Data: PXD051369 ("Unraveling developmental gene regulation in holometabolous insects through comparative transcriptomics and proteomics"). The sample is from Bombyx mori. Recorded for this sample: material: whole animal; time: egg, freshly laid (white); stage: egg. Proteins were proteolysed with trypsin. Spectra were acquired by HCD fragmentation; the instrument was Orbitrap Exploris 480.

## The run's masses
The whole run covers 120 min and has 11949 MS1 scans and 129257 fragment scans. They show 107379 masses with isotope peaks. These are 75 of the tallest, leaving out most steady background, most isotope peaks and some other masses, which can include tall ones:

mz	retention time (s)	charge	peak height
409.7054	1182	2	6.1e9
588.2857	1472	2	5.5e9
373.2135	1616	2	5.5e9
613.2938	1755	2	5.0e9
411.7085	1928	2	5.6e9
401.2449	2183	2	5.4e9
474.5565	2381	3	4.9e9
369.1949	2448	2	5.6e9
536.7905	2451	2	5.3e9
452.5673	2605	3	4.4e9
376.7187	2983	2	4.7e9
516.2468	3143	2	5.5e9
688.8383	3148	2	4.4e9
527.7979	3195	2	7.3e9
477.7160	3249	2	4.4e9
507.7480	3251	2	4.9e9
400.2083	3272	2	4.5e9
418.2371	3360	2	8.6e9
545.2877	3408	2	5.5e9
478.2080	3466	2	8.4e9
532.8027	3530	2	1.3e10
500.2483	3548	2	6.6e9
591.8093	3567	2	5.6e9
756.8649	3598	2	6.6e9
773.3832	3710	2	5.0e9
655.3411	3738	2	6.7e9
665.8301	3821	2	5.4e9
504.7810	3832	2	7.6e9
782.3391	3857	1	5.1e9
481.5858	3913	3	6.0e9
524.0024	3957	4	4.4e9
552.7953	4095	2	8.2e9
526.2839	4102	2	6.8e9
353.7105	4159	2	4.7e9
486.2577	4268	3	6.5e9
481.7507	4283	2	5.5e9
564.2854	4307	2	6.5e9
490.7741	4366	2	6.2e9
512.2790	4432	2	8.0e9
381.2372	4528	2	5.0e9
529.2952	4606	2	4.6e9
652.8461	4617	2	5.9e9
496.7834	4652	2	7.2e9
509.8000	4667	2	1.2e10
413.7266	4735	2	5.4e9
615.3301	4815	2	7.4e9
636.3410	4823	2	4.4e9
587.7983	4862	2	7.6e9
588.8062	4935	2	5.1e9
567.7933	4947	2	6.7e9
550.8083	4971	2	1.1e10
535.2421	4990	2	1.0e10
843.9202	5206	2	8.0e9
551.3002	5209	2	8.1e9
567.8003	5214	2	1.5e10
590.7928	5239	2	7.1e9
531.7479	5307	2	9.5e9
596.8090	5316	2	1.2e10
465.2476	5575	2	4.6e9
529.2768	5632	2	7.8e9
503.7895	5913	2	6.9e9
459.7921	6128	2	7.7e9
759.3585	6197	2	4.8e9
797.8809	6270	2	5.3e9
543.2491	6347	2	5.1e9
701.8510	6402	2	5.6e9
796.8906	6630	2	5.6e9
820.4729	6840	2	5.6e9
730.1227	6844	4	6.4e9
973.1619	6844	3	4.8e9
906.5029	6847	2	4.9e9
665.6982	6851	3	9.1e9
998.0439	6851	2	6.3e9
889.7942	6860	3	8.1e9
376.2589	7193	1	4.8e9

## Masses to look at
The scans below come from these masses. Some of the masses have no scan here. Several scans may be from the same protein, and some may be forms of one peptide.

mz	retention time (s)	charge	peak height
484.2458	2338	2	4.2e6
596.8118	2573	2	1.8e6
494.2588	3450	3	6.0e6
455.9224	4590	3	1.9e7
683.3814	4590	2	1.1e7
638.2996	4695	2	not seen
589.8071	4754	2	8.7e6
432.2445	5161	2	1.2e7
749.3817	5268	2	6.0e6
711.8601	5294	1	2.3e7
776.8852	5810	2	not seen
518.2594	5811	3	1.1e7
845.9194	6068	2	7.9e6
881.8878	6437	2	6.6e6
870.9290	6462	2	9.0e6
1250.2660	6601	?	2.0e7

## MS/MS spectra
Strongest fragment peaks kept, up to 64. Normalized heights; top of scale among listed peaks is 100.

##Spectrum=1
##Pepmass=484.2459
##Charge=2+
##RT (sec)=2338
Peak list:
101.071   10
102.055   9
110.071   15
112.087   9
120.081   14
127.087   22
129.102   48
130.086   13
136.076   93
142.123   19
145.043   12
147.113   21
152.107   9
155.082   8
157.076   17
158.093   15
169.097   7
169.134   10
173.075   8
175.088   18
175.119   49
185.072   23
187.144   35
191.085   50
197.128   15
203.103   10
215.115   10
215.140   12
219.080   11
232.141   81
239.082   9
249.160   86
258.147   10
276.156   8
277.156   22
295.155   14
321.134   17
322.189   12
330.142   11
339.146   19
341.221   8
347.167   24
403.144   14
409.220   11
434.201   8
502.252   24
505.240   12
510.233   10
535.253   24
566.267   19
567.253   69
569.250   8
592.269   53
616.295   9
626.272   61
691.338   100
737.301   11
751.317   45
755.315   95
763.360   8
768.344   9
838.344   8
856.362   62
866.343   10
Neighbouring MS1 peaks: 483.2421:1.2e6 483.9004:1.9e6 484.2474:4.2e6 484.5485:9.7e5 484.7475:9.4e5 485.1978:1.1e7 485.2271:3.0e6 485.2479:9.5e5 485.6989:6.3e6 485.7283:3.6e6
Assignment: YIVSASGDR [high, 99%]
From: F-box domain-containing protein (A0A8R2AGJ8)
Interpreted peaks: 175.119 (y1), 347.167 (y3), 434.201 (y4), 505.240 (y5), 592.269 (y6), 691.338 (y7), 277.156 (b2), 158.093 (y1-NH3), 330.142 (y3-NH3), 249.160 (a2), 258.147 (int. VSA), 112.087 (imm(R-NH3)), 136.076 (imm(Y))

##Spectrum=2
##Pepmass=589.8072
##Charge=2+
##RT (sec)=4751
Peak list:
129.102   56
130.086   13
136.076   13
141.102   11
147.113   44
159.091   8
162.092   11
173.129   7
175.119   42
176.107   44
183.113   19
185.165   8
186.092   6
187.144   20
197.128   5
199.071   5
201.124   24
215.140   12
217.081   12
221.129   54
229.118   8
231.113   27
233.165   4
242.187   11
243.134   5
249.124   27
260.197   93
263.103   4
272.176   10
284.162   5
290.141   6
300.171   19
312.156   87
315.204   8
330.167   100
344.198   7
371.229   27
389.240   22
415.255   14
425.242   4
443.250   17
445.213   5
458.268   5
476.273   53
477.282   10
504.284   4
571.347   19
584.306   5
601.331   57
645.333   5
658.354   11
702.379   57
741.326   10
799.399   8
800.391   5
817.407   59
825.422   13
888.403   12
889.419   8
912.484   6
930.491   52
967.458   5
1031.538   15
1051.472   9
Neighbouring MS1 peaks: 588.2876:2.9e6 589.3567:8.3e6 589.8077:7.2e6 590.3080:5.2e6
Assignment: FTLDTPTIDR [high, 99%]
From: Cytosolic purine 5'-nucleotidase (A0A8R1WL78)
Interpreted peaks: 175.119 (y1), 504.284 (y4), 601.331 (y5), 702.379 (y6), 817.407 (y7), 930.491 (y8), 1031.538 (y9), 249.124 (b2), 584.306 (y5-NH3), 799.399 (y7-H2O), 912.484 (y8-H2O), 231.113 (b2-H2O), 344.198 (b3-H2O), 221.129 (a2), 312.156 (int. TLD-H2O), 330.167 (int. TLD)

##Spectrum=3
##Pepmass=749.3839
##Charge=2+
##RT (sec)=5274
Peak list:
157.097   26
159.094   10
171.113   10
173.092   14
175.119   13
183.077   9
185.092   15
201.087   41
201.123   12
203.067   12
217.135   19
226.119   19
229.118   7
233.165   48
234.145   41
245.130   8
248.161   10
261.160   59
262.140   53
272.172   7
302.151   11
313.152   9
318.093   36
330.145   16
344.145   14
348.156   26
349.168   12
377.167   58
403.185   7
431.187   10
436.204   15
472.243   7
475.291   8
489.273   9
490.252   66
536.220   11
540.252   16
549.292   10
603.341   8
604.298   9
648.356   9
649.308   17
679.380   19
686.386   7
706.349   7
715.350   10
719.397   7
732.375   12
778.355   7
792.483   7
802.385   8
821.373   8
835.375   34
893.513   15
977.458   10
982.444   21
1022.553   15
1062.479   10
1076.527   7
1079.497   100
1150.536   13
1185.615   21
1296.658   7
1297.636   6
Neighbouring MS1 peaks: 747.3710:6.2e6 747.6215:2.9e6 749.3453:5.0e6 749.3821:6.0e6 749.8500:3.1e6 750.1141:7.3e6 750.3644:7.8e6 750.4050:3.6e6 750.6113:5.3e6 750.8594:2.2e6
Assignment: SPQYETLGFNLTK [fairly high, 90%]
From: Cytosolic purine 5'-nucleotidase (A0A8R1WL78)
Interpreted peaks: 248.161 (y2), 475.291 (y4), 679.380 (y6), 893.513 (y8), 1022.553 (y9), 1185.615 (y10), 185.092 (b2), 313.152 (b3), 1296.658 (y11-NH3), 157.097 (a2)
Probable second peptide in the scan: EAFAPFGEISNC[Carbamidomethyl]R (2+, m/z 749.35): 175.119 (y1), 201.087 (b2), 348.156 (b3), 649.308 (y5), 778.355 (y6), 835.375 (y7), 982.444 (y8), 1079.497 (y9), 1150.536 (y10)

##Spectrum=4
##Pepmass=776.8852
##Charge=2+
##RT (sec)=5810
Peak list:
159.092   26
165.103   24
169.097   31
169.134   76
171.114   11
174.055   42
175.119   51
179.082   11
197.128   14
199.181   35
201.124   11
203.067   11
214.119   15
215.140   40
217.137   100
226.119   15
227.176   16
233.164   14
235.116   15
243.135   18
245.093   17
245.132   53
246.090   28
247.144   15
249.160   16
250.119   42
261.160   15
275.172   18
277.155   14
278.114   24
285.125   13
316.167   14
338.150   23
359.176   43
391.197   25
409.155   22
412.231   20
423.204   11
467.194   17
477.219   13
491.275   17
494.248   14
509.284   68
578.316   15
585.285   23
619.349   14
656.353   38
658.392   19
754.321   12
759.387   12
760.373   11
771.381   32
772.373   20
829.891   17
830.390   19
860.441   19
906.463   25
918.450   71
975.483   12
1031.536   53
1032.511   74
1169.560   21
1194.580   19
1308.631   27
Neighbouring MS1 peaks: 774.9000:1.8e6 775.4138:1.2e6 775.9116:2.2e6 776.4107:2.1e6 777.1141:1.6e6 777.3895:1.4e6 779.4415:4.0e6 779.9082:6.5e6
Assignment: IMNYLFDFPHGAK [high, 99%]
From: Cytosolic purine 5'-nucleotidase (A0A8R1WL78)
Interpreted peaks: 275.172 (y3), 412.231 (y4), 509.284 (y5), 656.353 (y6), 771.381 (y7), 918.450 (y8), 1031.536 (y9), 1308.631 (y11), 245.132 (b2), 359.176 (b3), 201.124 (y2-NH3), 217.137 (a2), 391.197 (int. NYL), 409.155 (int. MNY)

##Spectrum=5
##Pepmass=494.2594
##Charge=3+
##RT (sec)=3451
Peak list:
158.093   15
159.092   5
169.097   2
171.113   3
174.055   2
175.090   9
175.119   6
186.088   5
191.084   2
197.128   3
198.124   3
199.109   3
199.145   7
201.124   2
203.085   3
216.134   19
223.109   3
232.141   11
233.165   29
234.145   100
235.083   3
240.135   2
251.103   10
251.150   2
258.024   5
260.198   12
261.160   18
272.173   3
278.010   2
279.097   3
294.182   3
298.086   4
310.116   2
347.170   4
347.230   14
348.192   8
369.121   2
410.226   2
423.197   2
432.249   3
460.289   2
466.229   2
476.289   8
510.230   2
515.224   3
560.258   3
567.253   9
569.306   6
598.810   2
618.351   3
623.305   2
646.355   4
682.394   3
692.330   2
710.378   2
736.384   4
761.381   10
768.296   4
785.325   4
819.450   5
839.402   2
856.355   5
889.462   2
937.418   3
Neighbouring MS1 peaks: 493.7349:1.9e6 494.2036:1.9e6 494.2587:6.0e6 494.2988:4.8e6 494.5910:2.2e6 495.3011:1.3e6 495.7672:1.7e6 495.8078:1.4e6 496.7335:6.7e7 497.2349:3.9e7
Assignment: NAVDYVHIHGDLK [fairly high, 90%]
From: Cytosolic purine 5'-nucleotidase (A0A8R1WL78)
Interpreted peaks: 260.198 (y2), 432.249 (y4), 569.306 (y5), 682.394 (y6), 819.450 (y7), 410.226 (y7++), 598.810 (y10++), 186.088 (b2), 158.093 (a2)

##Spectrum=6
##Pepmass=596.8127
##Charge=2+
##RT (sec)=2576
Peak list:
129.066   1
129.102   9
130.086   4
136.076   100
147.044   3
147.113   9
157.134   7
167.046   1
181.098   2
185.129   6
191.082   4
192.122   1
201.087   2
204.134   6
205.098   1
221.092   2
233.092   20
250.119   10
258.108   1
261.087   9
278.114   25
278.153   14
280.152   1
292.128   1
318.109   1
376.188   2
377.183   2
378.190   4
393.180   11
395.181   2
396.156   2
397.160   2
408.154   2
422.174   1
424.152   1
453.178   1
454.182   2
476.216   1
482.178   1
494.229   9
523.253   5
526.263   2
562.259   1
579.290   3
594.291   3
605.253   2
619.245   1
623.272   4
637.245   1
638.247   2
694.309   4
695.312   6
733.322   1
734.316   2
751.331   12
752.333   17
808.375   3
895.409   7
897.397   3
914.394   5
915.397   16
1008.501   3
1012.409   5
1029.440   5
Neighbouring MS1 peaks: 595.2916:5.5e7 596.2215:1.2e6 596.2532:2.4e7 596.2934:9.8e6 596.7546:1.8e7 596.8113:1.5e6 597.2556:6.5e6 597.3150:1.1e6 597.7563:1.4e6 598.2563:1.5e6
Assignment: AIISGSSDSTVR [fairly high, 90%]
From: F-box domain-containing protein (A0A8R2AGJ8)
Interpreted peaks: 376.188 (y7++), 808.375 (y8), 895.409 (y9), 1008.501 (y10), 185.129 (b2), 157.134 (a2)

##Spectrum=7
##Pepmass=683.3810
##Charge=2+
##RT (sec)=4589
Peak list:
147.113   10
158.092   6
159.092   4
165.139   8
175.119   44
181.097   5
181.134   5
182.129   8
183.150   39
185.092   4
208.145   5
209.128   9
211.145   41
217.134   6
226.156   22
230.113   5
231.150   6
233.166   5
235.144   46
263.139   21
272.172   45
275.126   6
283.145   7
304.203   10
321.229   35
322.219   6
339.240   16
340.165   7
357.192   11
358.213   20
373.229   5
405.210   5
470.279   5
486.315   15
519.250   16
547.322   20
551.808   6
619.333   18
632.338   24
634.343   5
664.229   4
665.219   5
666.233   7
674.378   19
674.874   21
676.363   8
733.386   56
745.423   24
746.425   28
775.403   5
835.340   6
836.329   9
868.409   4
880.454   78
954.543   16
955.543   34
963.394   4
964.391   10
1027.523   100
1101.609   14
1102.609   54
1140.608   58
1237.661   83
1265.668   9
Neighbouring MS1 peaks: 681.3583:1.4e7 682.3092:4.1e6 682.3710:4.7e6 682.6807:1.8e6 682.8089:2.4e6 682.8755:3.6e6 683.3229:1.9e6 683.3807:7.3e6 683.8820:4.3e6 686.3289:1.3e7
Assignment: KPLFFGEGTTLR [high, 99%]
From: Cytosolic purine 5'-nucleotidase (A0A8R1WL78)
Interpreted peaks: 175.119 (y1), 547.322 (y5), 676.363 (y6), 733.386 (y7), 880.454 (y8), 1027.523 (y9), 1140.608 (y10), 1237.661 (y11), 619.333 (y11++), 226.156 (b2), 339.240 (b3), 158.092 (y1-NH3), 208.145 (b2-H2O), 209.128 (b2-NH3), 321.229 (b3-H2O), 674.378 (parent-H2O++), 674.874 (parent-NH3++), 183.150 (int. PL-CO), 211.145 (int. PL), 358.213 (int. PLF)

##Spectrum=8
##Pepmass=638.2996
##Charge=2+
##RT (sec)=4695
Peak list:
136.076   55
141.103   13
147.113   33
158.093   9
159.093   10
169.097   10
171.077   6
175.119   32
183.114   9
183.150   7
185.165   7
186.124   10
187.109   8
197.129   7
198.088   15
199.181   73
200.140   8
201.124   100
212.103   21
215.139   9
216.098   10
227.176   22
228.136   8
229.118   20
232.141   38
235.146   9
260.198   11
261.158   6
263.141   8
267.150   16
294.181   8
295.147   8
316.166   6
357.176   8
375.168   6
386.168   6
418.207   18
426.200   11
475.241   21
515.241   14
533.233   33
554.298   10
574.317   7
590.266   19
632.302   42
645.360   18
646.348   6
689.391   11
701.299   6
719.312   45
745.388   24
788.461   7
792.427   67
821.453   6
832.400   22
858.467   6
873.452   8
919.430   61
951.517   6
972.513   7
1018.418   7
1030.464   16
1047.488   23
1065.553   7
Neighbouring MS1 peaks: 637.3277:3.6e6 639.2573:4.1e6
Assignment: DIQSIEDNWR [high, 99%]
From: F-box domain-containing protein (A0A8R2AGJ8)
Interpreted peaks: 175.119 (y1), 475.241 (y3), 590.266 (y4), 719.312 (y5), 832.400 (y6), 919.430 (y7), 1047.488 (y8), 229.118 (b2), 357.176 (b3), 158.093 (y1-NH3), 701.299 (y5-H2O), 1030.464 (y8-NH3), 515.241 (y8-H2O++), 426.200 (b4-H2O), 201.124 (a2), 159.093 (imm(W))

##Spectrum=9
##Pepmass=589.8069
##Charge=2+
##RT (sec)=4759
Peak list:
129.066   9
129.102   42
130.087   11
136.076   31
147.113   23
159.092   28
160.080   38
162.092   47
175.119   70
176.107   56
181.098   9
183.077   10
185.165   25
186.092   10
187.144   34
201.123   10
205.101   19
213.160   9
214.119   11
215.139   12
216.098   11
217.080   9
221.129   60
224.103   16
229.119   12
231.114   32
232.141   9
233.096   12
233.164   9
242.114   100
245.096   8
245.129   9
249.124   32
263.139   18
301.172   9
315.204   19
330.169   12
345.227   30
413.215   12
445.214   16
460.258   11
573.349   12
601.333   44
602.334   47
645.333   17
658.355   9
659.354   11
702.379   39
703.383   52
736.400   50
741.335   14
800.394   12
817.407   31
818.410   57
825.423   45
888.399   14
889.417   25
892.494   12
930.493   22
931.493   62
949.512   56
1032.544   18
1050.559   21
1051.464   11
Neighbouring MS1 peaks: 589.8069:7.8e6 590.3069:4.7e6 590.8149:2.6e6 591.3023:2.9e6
The same precursor as scan 2 and at about the same time. Recurring here: scan 2's b2, y1, y5, y6, y7 and y8.
Assignment: FTLDTPTIDR [high, 99%]
From: Cytosolic purine 5'-nucleotidase (A0A8R1WL78)
Interpreted peaks: 175.119 (y1), 601.333 (y5), 301.172 (y5++), 702.379 (y6), 817.407 (y7), 930.493 (y8), 249.124 (b2), 231.114 (b2-H2O), 221.129 (a2), 330.169 (int. TLD)

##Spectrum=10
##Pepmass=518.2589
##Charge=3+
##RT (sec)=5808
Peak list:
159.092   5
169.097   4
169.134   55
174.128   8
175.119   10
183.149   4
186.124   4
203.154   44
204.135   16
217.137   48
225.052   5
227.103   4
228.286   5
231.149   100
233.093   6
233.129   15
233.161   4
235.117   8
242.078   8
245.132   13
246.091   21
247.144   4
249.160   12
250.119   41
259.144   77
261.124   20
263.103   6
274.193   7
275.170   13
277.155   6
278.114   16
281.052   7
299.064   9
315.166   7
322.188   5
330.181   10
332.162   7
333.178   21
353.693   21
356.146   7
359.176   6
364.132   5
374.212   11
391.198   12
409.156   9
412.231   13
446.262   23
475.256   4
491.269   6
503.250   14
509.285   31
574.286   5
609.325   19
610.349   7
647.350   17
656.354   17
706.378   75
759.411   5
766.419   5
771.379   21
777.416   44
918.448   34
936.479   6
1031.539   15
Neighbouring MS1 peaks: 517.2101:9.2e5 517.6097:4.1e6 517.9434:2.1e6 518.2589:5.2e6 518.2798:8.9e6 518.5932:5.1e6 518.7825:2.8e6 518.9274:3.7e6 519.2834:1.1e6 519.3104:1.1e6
Same neutral mass as scan 4, at another charge and at about the same time. Shared peaks include that scan's b3, y3, y4, y5, y6, y7, y8 and y9.
Assignment: IMNYLFDFPHGAK [high, 98%]
From: Cytosolic purine 5'-nucleotidase (A0A8R1WL78)
Interpreted peaks: 275.170 (y3), 412.231 (y4), 509.285 (y5), 656.354 (y6), 771.379 (y7), 918.448 (y8), 1031.539 (y9), 245.132 (b2), 359.176 (b3), 217.137 (a2)

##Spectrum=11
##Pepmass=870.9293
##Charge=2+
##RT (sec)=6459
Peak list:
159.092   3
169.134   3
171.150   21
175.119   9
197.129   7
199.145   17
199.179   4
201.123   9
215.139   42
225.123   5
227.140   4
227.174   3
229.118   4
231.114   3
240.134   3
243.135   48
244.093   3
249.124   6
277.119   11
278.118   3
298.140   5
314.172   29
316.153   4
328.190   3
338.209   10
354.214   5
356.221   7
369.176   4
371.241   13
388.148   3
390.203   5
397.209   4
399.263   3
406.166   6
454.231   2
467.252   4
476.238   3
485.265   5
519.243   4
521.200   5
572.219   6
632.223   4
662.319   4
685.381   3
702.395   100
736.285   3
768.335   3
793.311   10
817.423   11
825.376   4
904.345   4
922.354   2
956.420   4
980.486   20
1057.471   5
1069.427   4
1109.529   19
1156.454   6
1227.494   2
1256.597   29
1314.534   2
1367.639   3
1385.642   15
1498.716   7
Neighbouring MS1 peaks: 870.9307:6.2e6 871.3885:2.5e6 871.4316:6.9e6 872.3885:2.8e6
Assignment: EILEFEYDPSFPVR [high, 99%]
From: Cytosolic purine 5'-nucleotidase (A0A8R1WL78)
Interpreted peaks: 175.119 (y1), 371.241 (y3), 702.395 (y6), 817.423 (y7), 980.486 (y8), 1109.529 (y9), 1256.597 (y10), 1385.642 (y11), 1498.716 (y12), 243.135 (b2), 356.221 (b3), 485.265 (b4), 354.214 (y3-NH3), 1367.639 (y11-H2O), 225.123 (b2-H2O), 338.209 (b3-H2O), 467.252 (b4-H2O), 215.139 (a2), 169.134 (int. PV-CO), 197.129 (int. PV), 199.179 (int. IL-CO), 227.174 (int. IL), 249.124 (int. EF-CO), 277.119 (int. EF), 390.203 (int. LEF), 519.243 (int. LEFE)

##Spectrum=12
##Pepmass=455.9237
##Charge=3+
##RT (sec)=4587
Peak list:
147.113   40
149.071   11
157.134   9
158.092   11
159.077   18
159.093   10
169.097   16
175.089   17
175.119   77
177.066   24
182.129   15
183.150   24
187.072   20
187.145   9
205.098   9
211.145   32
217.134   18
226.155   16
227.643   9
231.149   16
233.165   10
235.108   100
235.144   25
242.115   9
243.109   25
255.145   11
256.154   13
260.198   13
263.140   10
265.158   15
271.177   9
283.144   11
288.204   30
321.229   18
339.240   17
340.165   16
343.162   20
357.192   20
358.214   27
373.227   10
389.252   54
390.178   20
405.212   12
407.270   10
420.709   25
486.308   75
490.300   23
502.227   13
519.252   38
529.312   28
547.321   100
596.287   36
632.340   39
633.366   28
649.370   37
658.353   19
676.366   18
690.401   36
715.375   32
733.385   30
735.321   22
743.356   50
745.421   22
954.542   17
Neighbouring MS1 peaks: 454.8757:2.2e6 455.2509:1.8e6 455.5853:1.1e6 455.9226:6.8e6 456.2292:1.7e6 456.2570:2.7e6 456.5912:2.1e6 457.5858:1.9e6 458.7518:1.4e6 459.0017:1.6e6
Same neutral mass as scan 7, in a different charge state and at about the same time. The peaks in common include that scan's b2, b3, y1, y5, y6 and y7.
Assignment: KPLFFGEGTTLR [high, 99%]
From: Cytosolic purine 5'-nucleotidase (A0A8R1WL78)
Interpreted peaks: 175.119 (y1), 288.204 (y2), 389.252 (y3), 490.300 (y4), 547.321 (y5), 676.366 (y6), 733.385 (y7), 226.155 (b2), 339.240 (b3), 486.308 (b4), 690.401 (b6), 158.092 (y1-NH3), 271.177 (y2-NH3), 529.312 (y5-H2O), 265.158 (y5-H2O++), 658.353 (y6-H2O), 715.375 (y7-H2O), 321.229 (b3-H2O), 235.144 (b4-NH3++), 159.077 (int. GT), 183.150 (int. PL-CO), 187.072 (int. GE), 205.098 (int. FG), 211.145 (int. PL), 358.214 (int. PLF)

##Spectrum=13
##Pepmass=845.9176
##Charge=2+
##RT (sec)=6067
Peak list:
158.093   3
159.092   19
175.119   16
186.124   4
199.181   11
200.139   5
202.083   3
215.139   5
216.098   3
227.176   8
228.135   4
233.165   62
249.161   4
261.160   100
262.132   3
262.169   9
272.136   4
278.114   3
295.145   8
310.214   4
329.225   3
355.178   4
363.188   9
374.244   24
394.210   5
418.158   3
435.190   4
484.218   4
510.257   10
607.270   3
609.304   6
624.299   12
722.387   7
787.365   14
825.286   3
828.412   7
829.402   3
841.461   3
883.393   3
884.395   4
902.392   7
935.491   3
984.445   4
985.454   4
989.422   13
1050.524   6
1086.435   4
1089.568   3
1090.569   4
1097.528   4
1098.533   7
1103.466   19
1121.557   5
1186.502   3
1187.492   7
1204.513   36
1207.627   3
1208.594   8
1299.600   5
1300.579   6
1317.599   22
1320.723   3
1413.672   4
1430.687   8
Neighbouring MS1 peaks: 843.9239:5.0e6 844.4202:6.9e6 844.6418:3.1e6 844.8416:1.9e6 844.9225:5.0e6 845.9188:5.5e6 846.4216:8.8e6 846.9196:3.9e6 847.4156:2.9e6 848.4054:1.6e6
Assignment: LFILTNSDYNFTDK [high, 99%]
From: Cytosolic purine 5'-nucleotidase (A0A8R1WL78)
Interpreted peaks: 363.188 (y3), 510.257 (y4), 624.299 (y5), 787.365 (y6), 902.392 (y7), 989.422 (y8), 1103.466 (y9), 1204.513 (y10), 1317.599 (y11), 1430.687 (y12), 261.160 (b2), 374.244 (b3), 607.270 (y5-NH3), 1086.435 (y9-NH3), 1186.502 (y10-H2O), 1187.492 (y10-NH3), 1299.600 (y11-H2O), 1300.579 (y11-NH3), 1050.524 (b9-NH3), 233.165 (a2), 199.181 (int. IL-CO), 202.083 (int. NS), 215.139 (int. LT), 216.098 (int. TN), 227.176 (int. IL), 278.114 (int. YN), 418.158 (int. TNSD)

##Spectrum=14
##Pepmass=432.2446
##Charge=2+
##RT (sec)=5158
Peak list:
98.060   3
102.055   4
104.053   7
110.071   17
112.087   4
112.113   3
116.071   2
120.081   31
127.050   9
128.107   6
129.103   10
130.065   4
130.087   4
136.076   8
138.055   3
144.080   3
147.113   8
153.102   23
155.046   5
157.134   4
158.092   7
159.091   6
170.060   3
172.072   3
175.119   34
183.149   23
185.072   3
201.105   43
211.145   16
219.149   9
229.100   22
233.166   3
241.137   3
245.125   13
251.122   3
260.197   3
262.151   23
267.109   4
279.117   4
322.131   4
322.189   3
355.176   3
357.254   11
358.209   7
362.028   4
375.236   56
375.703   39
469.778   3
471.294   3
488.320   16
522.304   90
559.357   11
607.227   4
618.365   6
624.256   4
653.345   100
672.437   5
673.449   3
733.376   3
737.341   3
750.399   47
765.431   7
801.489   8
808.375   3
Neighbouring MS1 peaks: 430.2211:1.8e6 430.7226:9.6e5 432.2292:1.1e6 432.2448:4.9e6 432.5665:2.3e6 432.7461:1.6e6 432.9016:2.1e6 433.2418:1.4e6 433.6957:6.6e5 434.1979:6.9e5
Assignment: LPMFLSR [high, 99%]
From: Cytosolic purine 5'-nucleotidase (A0A8R1WL78)
Interpreted peaks: 175.119 (y1), 262.151 (y2), 375.236 (y3), 522.304 (y4), 653.345 (y5), 750.399 (y6), 375.703 (y6++), 211.145 (b2), 158.092 (y1-NH3), 245.125 (y2-NH3), 358.209 (y3-NH3), 733.376 (y6-NH3), 183.149 (a2), 201.105 (int. PM-CO), 229.100 (int. PM), 251.122 (int. MF-CO), 279.117 (int. MF), 104.053 (imm(M)), 112.087 (imm(R-NH3)), 120.081 (imm(F))
Probable second peptide in the scan: GNWHELAILSR (3+, m/z 432.57): 172.072 (b2), 488.320 (y4), 559.357 (y5), 624.256 (b5), 672.437 (y6), 737.341 (b6), 801.489 (y7), 808.375 (b7)

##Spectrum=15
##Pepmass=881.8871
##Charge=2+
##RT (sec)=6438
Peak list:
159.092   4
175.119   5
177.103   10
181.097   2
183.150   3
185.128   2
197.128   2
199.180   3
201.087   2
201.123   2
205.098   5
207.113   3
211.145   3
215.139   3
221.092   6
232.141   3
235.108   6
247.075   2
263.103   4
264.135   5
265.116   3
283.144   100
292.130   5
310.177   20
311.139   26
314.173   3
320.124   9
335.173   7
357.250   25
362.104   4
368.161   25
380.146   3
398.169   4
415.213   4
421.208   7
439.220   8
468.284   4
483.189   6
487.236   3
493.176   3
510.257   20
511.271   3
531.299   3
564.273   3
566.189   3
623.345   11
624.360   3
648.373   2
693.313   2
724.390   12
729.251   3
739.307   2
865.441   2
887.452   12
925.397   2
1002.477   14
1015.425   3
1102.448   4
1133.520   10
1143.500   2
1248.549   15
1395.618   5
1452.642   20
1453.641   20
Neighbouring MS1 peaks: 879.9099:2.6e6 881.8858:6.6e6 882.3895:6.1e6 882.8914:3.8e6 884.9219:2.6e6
Assignment: FYGFDMDYTLAEYK [high, 99%]
From: Cytosolic purine 5'-nucleotidase (A0A8R1WL78)
Interpreted peaks: 310.177 (y2), 439.220 (y3), 510.257 (y4), 623.345 (y5), 724.390 (y6), 887.452 (y7), 1002.477 (y8), 1133.520 (y9), 1248.549 (y10), 1395.618 (y11), 1452.642 (y12), 311.139 (b2), 368.161 (b3), 421.208 (y3-H2O), 283.144 (a2), 177.103 (int. GF-CO), 185.128 (int. LA), 197.128 (int. TL-H2O), 201.087 (int. AE), 205.098 (int. GF), 215.139 (int. TL), 221.092 (int. YG), 235.108 (int. FD-CO), 247.075 (int. DM), 263.103 (int. FD), 314.173 (int. LAE), 320.124 (int. GFD), 362.104 (int. DMD), 380.146 (int. DYT), 483.189 (int. YGFD), 1453.641 (y12 isotope)

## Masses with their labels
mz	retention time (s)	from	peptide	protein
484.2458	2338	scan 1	YIVSASGDR	F-box domain-containing protein (A0A8R2AGJ8)
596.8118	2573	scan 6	AIISGSSDSTVR	F-box domain-containing protein (A0A8R2AGJ8)
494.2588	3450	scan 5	NAVDYVHIHGDLK	Cytosolic purine 5'-nucleotidase (A0A8R1WL78)
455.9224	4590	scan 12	KPLFFGEGTTLR	Cytosolic purine 5'-nucleotidase (A0A8R1WL78)
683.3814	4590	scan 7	KPLFFGEGTTLR	Cytosolic purine 5'-nucleotidase (A0A8R1WL78)
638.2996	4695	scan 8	DIQSIEDNWR	F-box domain-containing protein (A0A8R2AGJ8)
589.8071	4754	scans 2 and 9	FTLDTPTIDR	Cytosolic purine 5'-nucleotidase (A0A8R1WL78)
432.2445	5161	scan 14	LPMFLSR	Cytosolic purine 5'-nucleotidase (A0A8R1WL78)
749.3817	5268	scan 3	SPQYETLGFNLTK	Cytosolic purine 5'-nucleotidase (A0A8R1WL78)
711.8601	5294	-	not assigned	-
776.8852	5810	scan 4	IMNYLFDFPHGAK	Cytosolic purine 5'-nucleotidase (A0A8R1WL78)
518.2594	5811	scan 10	IMNYLFDFPHGAK	Cytosolic purine 5'-nucleotidase (A0A8R1WL78)
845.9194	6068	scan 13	LFILTNSDYNFTDK	Cytosolic purine 5'-nucleotidase (A0A8R1WL78)
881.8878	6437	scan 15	FYGFDMDYTLAEYK	Cytosolic purine 5'-nucleotidase (A0A8R1WL78)
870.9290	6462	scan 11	EILEFEYDPSFPVR	Cytosolic purine 5'-nucleotidase (A0A8R1WL78)
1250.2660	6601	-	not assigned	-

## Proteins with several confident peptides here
- Scans 1, 6 and 8: 3 peptides of F-box domain-containing protein (A0A8R2AGJ8). These scans cover residues 181-190, 258-269 and 341-349 of its 507 residues.
- Scans 2, 3, 4, 5, 7, 9, 10, 11, 12, 13, 14 and 15: 9 peptides of Cytosolic purine 5'-nucleotidase (A0A8R1WL78). These scans cover residues 105-131, 142-155, 259-271, 288-294, 302-328, 349-360 and 553-562 of its 634 residues.